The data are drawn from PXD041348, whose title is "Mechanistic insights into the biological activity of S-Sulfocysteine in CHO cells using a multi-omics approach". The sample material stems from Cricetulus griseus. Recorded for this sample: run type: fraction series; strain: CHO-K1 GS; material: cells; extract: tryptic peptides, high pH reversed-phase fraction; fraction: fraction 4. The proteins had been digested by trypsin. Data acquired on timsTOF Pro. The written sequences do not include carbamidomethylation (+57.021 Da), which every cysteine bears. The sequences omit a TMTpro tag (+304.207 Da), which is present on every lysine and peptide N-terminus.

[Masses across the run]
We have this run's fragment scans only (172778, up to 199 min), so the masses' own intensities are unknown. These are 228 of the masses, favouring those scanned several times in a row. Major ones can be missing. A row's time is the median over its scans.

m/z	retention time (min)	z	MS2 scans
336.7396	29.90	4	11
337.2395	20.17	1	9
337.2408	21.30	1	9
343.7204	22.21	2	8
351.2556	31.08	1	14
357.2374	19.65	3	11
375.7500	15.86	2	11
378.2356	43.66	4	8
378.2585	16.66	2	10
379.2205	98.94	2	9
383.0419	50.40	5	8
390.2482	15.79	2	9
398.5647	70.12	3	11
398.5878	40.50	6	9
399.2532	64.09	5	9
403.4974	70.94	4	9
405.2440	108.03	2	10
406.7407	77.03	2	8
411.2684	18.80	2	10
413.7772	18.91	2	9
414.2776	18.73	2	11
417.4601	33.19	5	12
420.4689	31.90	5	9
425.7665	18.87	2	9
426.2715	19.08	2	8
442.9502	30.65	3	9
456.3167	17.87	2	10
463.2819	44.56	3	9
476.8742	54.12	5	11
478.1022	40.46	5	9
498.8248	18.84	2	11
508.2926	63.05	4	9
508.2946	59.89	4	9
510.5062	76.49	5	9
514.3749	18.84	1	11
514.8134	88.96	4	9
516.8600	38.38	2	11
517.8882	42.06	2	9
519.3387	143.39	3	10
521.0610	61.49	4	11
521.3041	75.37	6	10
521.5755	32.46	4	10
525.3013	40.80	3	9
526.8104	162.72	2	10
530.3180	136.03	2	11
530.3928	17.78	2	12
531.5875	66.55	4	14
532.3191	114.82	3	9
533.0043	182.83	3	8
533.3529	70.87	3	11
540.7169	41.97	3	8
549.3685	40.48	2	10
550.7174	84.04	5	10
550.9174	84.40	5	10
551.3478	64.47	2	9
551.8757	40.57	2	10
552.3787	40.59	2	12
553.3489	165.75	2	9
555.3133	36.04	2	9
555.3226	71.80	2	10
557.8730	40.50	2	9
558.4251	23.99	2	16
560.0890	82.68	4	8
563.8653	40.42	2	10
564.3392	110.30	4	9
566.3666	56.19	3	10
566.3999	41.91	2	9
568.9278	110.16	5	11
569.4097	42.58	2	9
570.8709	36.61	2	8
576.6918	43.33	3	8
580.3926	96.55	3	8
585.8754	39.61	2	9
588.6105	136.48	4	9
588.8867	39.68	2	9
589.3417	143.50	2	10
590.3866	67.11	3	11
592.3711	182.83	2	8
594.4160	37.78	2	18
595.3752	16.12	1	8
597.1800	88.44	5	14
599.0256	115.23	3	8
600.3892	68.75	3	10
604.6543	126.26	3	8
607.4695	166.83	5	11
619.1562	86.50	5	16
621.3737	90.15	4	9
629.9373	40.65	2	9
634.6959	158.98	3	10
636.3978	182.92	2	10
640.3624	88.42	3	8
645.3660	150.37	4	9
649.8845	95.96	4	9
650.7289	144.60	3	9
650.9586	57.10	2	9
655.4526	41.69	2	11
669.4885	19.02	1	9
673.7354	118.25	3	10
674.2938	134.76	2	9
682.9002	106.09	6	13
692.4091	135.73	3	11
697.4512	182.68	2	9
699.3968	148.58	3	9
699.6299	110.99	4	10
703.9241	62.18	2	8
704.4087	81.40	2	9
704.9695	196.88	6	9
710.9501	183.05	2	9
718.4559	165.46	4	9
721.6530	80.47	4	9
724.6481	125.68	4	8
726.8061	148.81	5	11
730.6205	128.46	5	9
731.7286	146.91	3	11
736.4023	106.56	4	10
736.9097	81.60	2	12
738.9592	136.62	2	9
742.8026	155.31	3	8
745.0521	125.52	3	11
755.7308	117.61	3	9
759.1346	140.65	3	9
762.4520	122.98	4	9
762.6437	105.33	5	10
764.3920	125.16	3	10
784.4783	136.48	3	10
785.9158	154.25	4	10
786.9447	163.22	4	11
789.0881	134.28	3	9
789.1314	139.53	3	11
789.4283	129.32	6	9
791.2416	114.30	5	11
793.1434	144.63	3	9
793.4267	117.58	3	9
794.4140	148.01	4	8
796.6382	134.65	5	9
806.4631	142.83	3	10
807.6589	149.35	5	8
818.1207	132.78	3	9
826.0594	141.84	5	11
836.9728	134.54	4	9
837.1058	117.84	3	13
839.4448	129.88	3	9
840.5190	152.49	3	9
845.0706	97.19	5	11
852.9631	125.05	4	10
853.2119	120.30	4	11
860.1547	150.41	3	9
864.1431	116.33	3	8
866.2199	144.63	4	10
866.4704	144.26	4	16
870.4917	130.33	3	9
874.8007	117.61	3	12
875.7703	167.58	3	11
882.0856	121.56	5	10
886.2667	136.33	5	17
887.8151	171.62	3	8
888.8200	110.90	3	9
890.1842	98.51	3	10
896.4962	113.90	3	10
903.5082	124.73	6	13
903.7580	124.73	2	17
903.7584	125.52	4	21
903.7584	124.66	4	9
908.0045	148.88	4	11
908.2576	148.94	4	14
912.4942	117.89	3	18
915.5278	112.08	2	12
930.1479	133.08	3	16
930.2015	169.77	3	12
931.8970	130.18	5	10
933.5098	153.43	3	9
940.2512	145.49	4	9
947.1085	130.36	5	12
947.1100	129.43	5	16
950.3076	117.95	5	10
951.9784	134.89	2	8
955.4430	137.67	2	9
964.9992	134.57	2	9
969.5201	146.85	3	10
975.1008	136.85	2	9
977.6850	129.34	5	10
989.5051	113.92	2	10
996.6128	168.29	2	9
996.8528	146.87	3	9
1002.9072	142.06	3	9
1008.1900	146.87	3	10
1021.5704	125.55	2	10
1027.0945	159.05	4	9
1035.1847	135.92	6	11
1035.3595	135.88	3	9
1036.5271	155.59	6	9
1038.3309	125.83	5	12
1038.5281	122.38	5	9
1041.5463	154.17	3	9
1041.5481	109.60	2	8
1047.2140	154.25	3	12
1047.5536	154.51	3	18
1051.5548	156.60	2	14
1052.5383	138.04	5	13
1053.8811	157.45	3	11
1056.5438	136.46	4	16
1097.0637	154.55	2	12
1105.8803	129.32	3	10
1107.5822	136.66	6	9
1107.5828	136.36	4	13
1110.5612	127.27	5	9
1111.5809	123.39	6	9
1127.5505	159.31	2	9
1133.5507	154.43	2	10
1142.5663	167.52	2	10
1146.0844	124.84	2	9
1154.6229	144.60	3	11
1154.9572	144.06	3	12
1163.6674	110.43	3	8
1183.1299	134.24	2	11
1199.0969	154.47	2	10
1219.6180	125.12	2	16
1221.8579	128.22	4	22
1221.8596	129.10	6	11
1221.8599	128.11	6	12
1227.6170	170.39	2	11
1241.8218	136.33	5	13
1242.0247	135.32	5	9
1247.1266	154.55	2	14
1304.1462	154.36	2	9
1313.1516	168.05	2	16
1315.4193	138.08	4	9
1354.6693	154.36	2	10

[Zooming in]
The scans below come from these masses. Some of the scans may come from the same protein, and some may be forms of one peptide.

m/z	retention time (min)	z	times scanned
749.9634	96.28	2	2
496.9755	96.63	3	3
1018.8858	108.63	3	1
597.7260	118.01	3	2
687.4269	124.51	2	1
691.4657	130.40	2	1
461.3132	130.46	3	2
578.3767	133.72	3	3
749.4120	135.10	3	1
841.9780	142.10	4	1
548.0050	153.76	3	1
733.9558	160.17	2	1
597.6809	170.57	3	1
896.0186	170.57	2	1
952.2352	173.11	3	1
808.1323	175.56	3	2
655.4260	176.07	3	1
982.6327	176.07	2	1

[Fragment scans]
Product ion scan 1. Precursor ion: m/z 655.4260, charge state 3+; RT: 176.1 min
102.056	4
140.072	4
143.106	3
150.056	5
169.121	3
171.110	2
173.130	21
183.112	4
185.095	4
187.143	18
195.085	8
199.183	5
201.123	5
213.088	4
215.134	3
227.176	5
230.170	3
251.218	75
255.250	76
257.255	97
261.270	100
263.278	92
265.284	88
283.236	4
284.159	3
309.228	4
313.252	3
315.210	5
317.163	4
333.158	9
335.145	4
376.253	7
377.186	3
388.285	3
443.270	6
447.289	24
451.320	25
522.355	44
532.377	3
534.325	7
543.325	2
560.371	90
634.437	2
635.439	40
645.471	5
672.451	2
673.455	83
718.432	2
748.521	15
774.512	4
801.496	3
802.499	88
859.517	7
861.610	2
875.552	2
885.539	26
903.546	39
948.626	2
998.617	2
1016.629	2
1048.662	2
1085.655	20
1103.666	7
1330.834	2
Matches:
- AALLETLSLLLAK - 99%
Protein: Translational activator GCN1-like protein (H671_4g13390, A0A061I4X0)
Peaks accounted for: {"451.320": "y1", "522.355": "y2", "635.439": "y3", "748.521": "y4", "861.610": "y5", "376.253": "b1", "447.289": "b2", "560.371": "b3", "673.455": "b4", "802.499": "b5", "903.546": "b6", "1016.629": "b7", "1103.666": "b8", "885.539": "b6-H2O", "998.617": "b7-H2O", "1085.655": "b8-H2O", "532.377": "a3", "875.552": "a6", "173.130": "internal LS-CO", "183.112": "internal LS-H2O", "201.123": "internal LS", "227.176": "internal LL", "102.056": "imm. E"}

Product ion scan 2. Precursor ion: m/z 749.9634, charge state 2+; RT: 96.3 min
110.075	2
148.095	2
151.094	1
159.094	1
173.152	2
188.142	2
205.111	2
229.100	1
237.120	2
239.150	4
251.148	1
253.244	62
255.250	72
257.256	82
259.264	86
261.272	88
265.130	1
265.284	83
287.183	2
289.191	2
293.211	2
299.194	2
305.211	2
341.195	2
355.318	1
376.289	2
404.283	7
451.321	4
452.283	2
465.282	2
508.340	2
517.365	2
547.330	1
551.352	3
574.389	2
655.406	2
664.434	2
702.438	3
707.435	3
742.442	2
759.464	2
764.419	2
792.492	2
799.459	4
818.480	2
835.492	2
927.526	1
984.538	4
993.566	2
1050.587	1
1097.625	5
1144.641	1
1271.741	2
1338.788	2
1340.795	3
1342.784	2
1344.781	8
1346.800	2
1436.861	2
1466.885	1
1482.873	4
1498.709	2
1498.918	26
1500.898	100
Matches:
- FVIQGAGAK - 90%
Protein: Translational activator GCN1-like protein (H671_4g13390, A0A061I4X0)
Peaks accounted for: {"451.321": "y1", "707.435": "y5", "835.492": "y6", "452.283": "b1", "551.352": "b2", "664.434": "b3", "792.492": "b4", "818.480": "y6-NH3", "1498.918": "prec", "305.211": "cleaved tag"}
Likely interfering peptide: VLGQGSFGK, 2+, precursor 750.96. Ions: y2 508.340, b2 517.365, b3 574.389, y3 655.406, y4 742.442, b5 759.464, y5 799.459, y6 927.526, y7 984.538, b7 993.566, b8 1050.587, y8 1097.625

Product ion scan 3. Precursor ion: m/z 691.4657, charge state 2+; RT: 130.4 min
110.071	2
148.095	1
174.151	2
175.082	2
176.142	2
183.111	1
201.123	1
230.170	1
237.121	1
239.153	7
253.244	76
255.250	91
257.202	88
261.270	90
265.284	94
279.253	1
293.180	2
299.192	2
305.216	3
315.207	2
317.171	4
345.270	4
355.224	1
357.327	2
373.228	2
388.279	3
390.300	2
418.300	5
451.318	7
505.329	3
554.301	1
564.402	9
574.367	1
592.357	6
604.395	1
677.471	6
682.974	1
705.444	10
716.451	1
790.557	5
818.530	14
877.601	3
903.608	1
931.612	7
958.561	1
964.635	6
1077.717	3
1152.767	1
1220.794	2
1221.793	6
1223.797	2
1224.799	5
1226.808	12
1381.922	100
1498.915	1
Matches:
- LSSLLIK - 90%
Protein: Translational activator GCN1-like protein (H671_4g13390, A0A061I4X0)
Peaks accounted for: {"451.318": "y1", "564.402": "y2", "877.601": "y5", "964.635": "y6", "418.300": "b1", "505.329": "b2", "592.357": "b3", "705.444": "b4", "818.530": "b5", "931.612": "b6", "390.300": "a1", "1381.922": "prec", "305.216": "cleaved tag"}

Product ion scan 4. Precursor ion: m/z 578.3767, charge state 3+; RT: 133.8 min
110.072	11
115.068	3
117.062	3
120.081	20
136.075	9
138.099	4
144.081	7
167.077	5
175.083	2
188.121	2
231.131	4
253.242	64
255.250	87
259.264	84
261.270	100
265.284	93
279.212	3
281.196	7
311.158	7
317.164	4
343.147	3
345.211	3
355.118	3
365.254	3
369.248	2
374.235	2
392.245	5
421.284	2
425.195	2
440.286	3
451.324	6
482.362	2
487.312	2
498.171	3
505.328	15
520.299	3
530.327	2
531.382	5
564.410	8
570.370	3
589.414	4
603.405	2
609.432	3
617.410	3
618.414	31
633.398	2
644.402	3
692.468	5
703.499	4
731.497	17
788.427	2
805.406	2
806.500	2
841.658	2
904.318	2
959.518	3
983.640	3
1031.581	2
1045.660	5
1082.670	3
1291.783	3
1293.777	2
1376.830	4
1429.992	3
Matches:
- SLLLVPNGALK - 90%
Protein: COMM domain-containing protein (Commd7, A0A8C2LDB8)
Peaks accounted for: {"451.324": "y1", "564.410": "y2", "692.468": "y4", "806.500": "y5", "392.245": "b1", "505.328": "b2", "618.414": "b3", "731.497": "b4", "487.312": "b2-H2O", "703.499": "a4"}

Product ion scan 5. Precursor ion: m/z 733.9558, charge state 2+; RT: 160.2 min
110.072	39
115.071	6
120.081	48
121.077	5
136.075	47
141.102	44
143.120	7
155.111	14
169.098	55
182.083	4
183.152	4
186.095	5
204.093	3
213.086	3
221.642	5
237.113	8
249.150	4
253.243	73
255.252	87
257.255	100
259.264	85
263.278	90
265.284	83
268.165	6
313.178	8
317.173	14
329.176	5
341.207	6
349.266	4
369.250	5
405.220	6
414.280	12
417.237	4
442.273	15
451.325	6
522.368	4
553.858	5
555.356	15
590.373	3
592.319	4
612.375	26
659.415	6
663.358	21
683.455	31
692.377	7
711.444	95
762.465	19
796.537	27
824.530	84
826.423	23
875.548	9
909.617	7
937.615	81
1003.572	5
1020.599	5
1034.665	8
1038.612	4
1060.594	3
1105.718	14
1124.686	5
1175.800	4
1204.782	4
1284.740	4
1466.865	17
Matches:
- HLGVILPAVML - 99%
Protein: Translational activator GCN1-like protein (H671_4g13390, A0A061I4X0)
Peaks accounted for: {"442.273": "b1", "555.356": "b2", "612.375": "b3", "711.444": "b4", "824.530": "b5", "937.615": "b6", "1034.665": "b7", "1204.782": "b9", "414.280": "a1", "683.455": "a4", "796.537": "a5", "909.617": "a6", "268.165": "internal PAV", "110.072": "imm. H"}

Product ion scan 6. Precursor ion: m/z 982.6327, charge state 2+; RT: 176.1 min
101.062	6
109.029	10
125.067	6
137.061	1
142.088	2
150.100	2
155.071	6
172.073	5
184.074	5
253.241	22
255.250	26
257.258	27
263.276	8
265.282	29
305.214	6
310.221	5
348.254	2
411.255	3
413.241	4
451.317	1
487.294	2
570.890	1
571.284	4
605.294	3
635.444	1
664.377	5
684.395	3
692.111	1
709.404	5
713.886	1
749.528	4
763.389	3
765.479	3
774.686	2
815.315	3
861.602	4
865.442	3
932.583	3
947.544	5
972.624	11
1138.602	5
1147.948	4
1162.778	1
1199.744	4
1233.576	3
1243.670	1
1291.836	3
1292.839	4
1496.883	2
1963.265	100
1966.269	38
The same neutral mass as scan 1, at another charge and at about the same time. Recurring here: scan 1's y1, y3 and y5.
Matches:
- AALLETLSLLLAK - 90%
Protein: Translational activator GCN1-like protein (H671_4g13390, A0A061I4X0)
Peaks accounted for: {"451.317": "y1", "635.444": "y3", "861.602": "y5", "1162.778": "y8", "1291.836": "y9", "348.254": "a1", "305.214": "cleaved tag", "1292.839": "y9 iso1"}

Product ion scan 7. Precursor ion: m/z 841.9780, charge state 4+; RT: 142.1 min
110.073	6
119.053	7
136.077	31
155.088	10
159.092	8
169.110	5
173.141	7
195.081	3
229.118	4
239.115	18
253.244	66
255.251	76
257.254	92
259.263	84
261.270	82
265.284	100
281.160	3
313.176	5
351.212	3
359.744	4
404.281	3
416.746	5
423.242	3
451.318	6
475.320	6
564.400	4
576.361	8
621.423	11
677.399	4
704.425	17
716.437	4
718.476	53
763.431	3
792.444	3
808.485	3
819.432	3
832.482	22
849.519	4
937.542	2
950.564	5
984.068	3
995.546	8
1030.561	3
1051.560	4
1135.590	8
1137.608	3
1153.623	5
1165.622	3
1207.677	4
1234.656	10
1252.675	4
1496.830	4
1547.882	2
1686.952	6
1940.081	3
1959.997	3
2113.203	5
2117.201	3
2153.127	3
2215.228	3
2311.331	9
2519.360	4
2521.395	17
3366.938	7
Matches:
- VATQQYGTVFIDKEN(-17.03)LTM(+15.99)PGLK - 35%
- something else - 65%
Protein: Trafficking protein particle complex subunit 12 (Trappc12, G3I3C3), if the peptide is right
Peaks accounted for: {"451.318": "y1", "564.400": "y2", "621.423": "y3", "718.476": "y4", "359.744": "y4 2+", "2113.203": "y13", "404.281": "b1", "475.320": "b2", "576.361": "b3", "704.425": "b4", "832.482": "b5", "995.546": "b6", "1153.623": "b8", "1252.675": "b9", "1135.590": "b8-H2O", "1234.656": "b9-H2O", "808.485": "internal FIDK", "136.077": "imm. Y"}

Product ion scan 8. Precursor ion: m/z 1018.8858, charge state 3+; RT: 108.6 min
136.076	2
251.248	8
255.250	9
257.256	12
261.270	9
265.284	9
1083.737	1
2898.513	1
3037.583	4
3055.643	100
Matches:
- QTIDNSQGAYQEAFNISKK - 60%
- something else - 40%
Protein: a variant or close relative of 14-3-3 protein theta (Ywhaq, A0A8C2N6A1), if the peptide is right
Peaks accounted for: {"1083.737": "y4", "136.076": "imm. Y"}

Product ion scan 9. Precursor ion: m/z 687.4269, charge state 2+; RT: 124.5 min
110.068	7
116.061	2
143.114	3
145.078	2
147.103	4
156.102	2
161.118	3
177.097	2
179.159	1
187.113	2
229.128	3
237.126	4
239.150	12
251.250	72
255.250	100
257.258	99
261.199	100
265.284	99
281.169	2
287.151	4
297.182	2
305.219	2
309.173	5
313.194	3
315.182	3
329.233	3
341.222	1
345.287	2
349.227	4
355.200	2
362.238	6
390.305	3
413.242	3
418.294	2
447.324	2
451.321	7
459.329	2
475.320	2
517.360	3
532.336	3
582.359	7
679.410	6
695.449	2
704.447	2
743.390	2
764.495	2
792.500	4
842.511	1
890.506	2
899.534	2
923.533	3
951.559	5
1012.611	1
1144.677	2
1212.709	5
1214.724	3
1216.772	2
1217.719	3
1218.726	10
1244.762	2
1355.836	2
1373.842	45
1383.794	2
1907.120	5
Matches:
- GIGFLMK - 90%
Protein: Translational activator GCN1-like protein (H671_4g13390, A0A061I4X0)
Peaks accounted for: {"451.321": "y1", "582.359": "y2", "695.449": "y3", "842.511": "y4", "899.534": "y5", "1012.611": "y6", "362.238": "b1", "475.320": "b2", "532.336": "b3", "679.410": "b4", "792.500": "b5", "923.533": "b6", "413.242": "y4-NH3 2+", "447.324": "a2", "764.495": "a5", "1373.842": "prec"}

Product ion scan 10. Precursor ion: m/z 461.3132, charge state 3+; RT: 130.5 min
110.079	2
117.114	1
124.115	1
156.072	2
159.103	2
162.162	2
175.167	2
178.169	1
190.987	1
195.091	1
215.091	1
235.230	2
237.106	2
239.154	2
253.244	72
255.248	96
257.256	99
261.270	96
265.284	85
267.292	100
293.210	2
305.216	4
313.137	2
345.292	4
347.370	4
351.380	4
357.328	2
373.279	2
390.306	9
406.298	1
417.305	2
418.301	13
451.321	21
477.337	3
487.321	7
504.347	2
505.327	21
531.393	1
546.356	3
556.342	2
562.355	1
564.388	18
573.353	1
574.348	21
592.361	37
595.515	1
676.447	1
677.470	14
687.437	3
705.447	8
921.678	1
The same neutral mass as scan 3, at another charge and at about the same time. Shared peaks include that scan's b1, b2, b3, b4 and y1.
Matches:
- LSSLLIK - 95%
Protein: Translational activator GCN1-like protein (H671_4g13390, A0A061I4X0)
Peaks accounted for: {"451.321": "y1", "418.301": "b1", "505.327": "b2", "592.361": "b3", "705.447": "b4", "487.321": "b2-H2O", "574.348": "b3-H2O", "687.437": "b4-H2O", "390.306": "a1", "477.337": "a2", "305.216": "cleaved tag"}

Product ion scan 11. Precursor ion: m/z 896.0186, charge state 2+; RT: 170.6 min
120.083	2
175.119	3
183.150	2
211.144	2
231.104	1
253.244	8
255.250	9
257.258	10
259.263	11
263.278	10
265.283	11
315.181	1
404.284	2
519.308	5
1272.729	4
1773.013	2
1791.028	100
Matches:
- VDPLFTELLNGIR - 90%
Protein: Translational activator GCN1-like protein (H671_4g13390, A0A061I4X0)
Peaks accounted for: {"175.119": "y1", "1272.729": "y11", "404.284": "b1", "519.308": "b2", "1791.028": "prec", "120.083": "imm. F"}

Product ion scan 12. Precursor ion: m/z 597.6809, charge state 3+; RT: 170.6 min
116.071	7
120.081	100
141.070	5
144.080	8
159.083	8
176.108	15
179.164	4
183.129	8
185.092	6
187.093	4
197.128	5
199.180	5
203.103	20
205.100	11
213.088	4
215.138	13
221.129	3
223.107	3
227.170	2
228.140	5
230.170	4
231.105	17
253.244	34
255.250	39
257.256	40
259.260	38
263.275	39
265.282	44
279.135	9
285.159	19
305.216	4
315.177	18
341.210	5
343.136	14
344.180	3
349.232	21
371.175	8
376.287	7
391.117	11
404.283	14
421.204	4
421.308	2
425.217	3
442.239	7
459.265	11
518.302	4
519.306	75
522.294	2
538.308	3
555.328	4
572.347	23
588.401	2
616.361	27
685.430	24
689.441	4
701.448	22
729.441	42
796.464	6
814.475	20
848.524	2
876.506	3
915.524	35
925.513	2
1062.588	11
Matches:
- VDPLFTELLNGIR - 99%
Protein: Translational activator GCN1-like protein (H671_4g13390, A0A061I4X0)
Peaks accounted for: {"459.265": "y4", "572.347": "y5", "685.430": "y6", "814.475": "y7", "915.524": "y8", "1062.588": "y9", "404.283": "b1", "519.306": "b2", "616.361": "b3", "729.441": "b4", "876.506": "b5", "442.239": "y4-NH3", "555.328": "y5-NH3", "796.464": "y7-H2O", "376.287": "a1", "701.448": "a4", "185.092": "internal DP-CO", "213.088": "internal DP", "344.180": "internal TEL", "120.081": "imm. F"}

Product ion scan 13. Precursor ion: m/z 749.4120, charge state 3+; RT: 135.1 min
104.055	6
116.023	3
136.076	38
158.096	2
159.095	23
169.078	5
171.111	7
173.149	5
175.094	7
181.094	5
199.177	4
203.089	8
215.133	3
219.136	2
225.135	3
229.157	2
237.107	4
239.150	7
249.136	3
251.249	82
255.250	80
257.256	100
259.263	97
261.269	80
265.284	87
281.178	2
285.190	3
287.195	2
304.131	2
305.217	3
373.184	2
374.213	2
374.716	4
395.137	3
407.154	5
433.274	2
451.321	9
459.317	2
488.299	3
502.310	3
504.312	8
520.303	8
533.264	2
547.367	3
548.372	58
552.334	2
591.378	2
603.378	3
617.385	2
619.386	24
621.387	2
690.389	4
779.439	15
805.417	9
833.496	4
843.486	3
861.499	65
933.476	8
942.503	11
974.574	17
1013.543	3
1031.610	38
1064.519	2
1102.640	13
Matches:
- AGSVELLGAMAYCAPK - 99%
Protein: Translational activator GCN1-like protein (H671_4g13390, A0A061I4X0)
Peaks accounted for: {"451.321": "y1", "548.372": "y2", "779.439": "y4", "942.503": "y5", "1013.543": "y6", "433.274": "b2", "520.303": "b3", "861.499": "b6", "974.574": "b7", "1031.610": "b8", "1102.640": "b9", "805.417": "y12-H2O 2+", "843.486": "b6-H2O", "395.137": "internal AYC", "104.055": "imm. M", "136.076": "imm. Y"}

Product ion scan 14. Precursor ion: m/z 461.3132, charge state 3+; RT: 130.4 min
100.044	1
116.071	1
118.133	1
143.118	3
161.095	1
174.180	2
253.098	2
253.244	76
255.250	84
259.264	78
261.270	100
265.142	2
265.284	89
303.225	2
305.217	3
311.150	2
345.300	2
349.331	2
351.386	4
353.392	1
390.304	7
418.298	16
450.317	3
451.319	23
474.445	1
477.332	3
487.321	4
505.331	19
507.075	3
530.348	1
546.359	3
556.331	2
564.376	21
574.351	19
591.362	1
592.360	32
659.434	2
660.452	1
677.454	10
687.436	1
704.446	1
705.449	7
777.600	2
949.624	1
Same precursor as scan 10 and at about the same time. The peaks in common include scan 10's b1, b2, b3, b4 and y1.
Matches:
- LSSLLIK - 95%
Protein: Translational activator GCN1-like protein (H671_4g13390, A0A061I4X0)
Peaks accounted for: {"451.319": "y1", "418.298": "b1", "505.331": "b2", "592.360": "b3", "705.449": "b4", "660.452": "y3-NH3", "487.321": "b2-H2O", "574.351": "b3-H2O", "687.436": "b4-H2O", "390.304": "a1", "477.332": "a2", "677.454": "a4"}

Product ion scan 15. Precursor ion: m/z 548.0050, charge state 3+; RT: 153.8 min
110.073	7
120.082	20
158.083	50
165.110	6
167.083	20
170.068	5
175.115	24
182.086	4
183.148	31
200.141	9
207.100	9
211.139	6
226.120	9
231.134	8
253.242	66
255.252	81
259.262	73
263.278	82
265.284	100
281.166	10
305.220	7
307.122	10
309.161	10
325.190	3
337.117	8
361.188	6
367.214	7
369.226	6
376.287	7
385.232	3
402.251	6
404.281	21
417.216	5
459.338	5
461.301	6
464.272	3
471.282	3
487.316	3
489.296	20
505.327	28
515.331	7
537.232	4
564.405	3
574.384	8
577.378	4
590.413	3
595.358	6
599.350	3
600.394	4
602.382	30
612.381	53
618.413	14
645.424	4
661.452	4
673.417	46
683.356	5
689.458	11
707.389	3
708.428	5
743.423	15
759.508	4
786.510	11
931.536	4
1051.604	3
Matches:
- PSLALIMPIVQR - 99%
Protein: Translational activator GCN1-like protein (H671_4g13390, A0A061I4X0)
Peaks accounted for: {"402.251": "y3", "515.331": "y4", "612.381": "y5", "743.423": "y6", "489.296": "b2", "602.382": "b3", "673.417": "b4", "786.510": "b5", "595.358": "y5-NH3", "471.282": "b2-H2O", "461.301": "a2", "574.384": "a3", "645.424": "a4"}

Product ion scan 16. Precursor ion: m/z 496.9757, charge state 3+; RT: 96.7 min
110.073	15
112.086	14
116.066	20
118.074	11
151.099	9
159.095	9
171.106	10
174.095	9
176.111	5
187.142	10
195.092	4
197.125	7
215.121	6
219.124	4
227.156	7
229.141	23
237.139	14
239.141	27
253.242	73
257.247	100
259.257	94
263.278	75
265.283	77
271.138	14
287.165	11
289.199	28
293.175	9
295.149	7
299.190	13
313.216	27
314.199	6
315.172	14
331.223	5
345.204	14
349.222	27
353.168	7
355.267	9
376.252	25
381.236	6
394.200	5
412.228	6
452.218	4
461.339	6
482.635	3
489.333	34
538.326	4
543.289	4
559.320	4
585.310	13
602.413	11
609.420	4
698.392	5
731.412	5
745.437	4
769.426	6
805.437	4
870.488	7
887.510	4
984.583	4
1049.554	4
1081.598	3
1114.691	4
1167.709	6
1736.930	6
Matches:
- AIITALGVDRR - 90%
Protein: Translational activator GCN1-like protein (H671_4g13390, A0A061I4X0)
Peaks accounted for: {"331.223": "y2", "887.510": "y8", "376.252": "b1", "489.333": "b2", "602.413": "b3", "314.199": "y2-NH3", "585.310": "y5-NH3", "698.392": "y6-NH3", "769.426": "y7-NH3", "870.488": "y8-NH3", "461.339": "a2", "112.086": "imm. R-NH3"}

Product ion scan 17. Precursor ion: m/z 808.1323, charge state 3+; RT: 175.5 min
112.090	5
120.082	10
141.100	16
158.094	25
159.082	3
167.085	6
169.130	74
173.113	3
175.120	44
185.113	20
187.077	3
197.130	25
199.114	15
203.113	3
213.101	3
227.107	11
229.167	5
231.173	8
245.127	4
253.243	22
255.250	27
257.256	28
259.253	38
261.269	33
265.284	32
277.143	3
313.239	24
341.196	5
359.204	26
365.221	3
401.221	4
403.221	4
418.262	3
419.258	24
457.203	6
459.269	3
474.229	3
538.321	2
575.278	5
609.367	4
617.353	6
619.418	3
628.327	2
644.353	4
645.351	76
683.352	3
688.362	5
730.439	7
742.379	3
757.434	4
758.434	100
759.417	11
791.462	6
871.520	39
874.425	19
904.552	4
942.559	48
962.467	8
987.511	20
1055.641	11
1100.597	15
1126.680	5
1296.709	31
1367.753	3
Matches:
- NPEILAIAPVLLDALTDPSR - 99%
Protein: Translational activator GCN1-like protein (H671_4g13390, A0A061I4X0)
Peaks accounted for: {"175.120": "y1", "359.204": "y3", "474.229": "y4", "575.278": "y5", "688.362": "y6", "874.425": "y8", "987.511": "y9", "1100.597": "y10", "1296.709": "y12", "1367.753": "y13", "419.258": "b1", "645.351": "b3", "758.434": "b4", "871.520": "b5", "942.559": "b6", "1055.641": "b7", "1126.680": "b8", "158.094": "y1-NH3", "245.127": "y2-NH3", "341.196": "y3-H2O", "457.203": "y4-NH3", "742.379": "y7-NH3", "628.327": "b3-NH3", "617.353": "a3", "730.439": "a4", "197.130": "internal PV", "538.321": "internal PVLLD"}

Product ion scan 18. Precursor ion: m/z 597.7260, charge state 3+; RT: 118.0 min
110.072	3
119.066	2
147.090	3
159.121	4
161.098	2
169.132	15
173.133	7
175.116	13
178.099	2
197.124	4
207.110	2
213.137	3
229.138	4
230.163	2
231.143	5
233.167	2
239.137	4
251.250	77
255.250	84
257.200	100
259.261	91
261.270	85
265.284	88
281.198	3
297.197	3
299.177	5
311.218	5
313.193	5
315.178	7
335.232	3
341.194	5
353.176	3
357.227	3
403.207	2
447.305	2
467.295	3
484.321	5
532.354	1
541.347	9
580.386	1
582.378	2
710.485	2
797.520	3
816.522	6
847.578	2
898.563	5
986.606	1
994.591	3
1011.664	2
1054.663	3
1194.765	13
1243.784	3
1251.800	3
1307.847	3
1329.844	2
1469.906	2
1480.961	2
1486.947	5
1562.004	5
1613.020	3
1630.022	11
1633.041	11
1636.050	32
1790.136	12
Matches:
- KGVTSILPVLR - 90%
Protein: Translational activator GCN1-like protein (H671_4g13390, A0A061I4X0)
Peaks accounted for: {"175.116": "y1", "484.321": "y4", "710.485": "y6", "797.520": "y7", "898.563": "y8", "1054.663": "y10", "447.305": "b3 2+", "541.347": "b5 2+", "1194.765": "b6", "1307.847": "b7", "467.295": "y4-NH3", "580.386": "y5-NH3", "1486.947": "b9-NH3"}

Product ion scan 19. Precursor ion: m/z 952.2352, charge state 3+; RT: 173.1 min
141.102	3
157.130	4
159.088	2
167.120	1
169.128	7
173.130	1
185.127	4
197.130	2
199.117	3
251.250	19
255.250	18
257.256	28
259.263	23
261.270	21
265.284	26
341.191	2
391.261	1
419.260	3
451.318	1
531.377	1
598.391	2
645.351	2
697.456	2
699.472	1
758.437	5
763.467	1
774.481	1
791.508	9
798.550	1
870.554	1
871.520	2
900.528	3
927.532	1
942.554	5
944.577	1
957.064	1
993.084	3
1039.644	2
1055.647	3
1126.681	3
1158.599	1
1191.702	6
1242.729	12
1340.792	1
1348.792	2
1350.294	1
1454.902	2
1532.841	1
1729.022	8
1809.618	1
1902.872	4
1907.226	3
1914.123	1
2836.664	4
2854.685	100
Against scan 17, the neutral mass is about 432.31 Da heavier. The peaks in common include scan 17's b1, b3, b4, b5, b6, b7 and b8. Shifted by that mass: that scan's y3 to 791.508 (y4 here), y12 to 1729.022 (y13 here).
Matches:
- NPEILAIAPVLLDALTDPSRK - 90%
Protein: Translational activator GCN1-like protein (H671_4g13390, A0A061I4X0)
Peaks accounted for: {"451.318": "y1", "791.508": "y4", "1191.702": "y8", "1729.022": "y13", "900.528": "y14 2+", "957.064": "y15 2+", "419.260": "b1", "645.351": "b3", "758.437": "b4", "871.520": "b5", "942.554": "b6", "1055.647": "b7", "1126.681": "b8", "774.481": "y4-NH3", "391.261": "a1", "2854.685": "prec"}

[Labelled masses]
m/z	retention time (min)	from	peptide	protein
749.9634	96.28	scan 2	FVIQGAGAK	Translational activator GCN1-like protein (A0A061I4X0)
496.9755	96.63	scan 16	AIITALGVDRR	Translational activator GCN1-like protein (A0A061I4X0)
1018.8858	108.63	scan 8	QTIDNSQGAYQEAFNISKK (uncertain)	a variant or close relative of Ywhaq, if the peptide is right
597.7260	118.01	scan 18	KGVTSILPVLR	Translational activator GCN1-like protein (A0A061I4X0)
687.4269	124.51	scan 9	GIGFLMK	Translational activator GCN1-like protein (A0A061I4X0)
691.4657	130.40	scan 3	LSSLLIK	Translational activator GCN1-like protein (A0A061I4X0)
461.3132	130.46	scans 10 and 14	LSSLLIK	Translational activator GCN1-like protein (A0A061I4X0)
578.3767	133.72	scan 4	SLLLVPNGALK	Commd7
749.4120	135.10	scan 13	AGSVELLGAMAYCAPK	Translational activator GCN1-like protein (A0A061I4X0)
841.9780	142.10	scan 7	VATQQYGTVFIDKEN(-17.03)LTM(+15.99)PGLK (only a guess)	Trappc12, if the peptide is right
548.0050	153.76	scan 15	PSLALIMPIVQR	Translational activator GCN1-like protein (A0A061I4X0)
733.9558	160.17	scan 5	HLGVILPAVML	Translational activator GCN1-like protein (A0A061I4X0)
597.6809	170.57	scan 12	VDPLFTELLNGIR	Translational activator GCN1-like protein (A0A061I4X0)
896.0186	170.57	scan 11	VDPLFTELLNGIR	Translational activator GCN1-like protein (A0A061I4X0)
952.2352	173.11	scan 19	NPEILAIAPVLLDALTDPSRK	Translational activator GCN1-like protein (A0A061I4X0)
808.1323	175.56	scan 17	NPEILAIAPVLLDALTDPSR	Translational activator GCN1-like protein (A0A061I4X0)
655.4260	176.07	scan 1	AALLETLSLLLAK	Translational activator GCN1-like protein (A0A061I4X0)
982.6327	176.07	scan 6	AALLETLSLLLAK	Translational activator GCN1-like protein (A0A061I4X0)

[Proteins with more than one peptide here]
- Scans 1, 2, 3, 5, 6, 9, 10, 11, 12, 13, 14, 15, 16, 17, 18 and 19: 12 peptides of Translational activator GCN1-like protein (H671_4g13390, A0A061I4X0). These scans cover residues 1655-1670, 1711-1731, 1751-1762, 1839-1849, 2075-2085, 2226-2236, 2291-2303, 2364-2376, 2393-2401, 2514-2520 and 2534-2540 of its 2654 residues.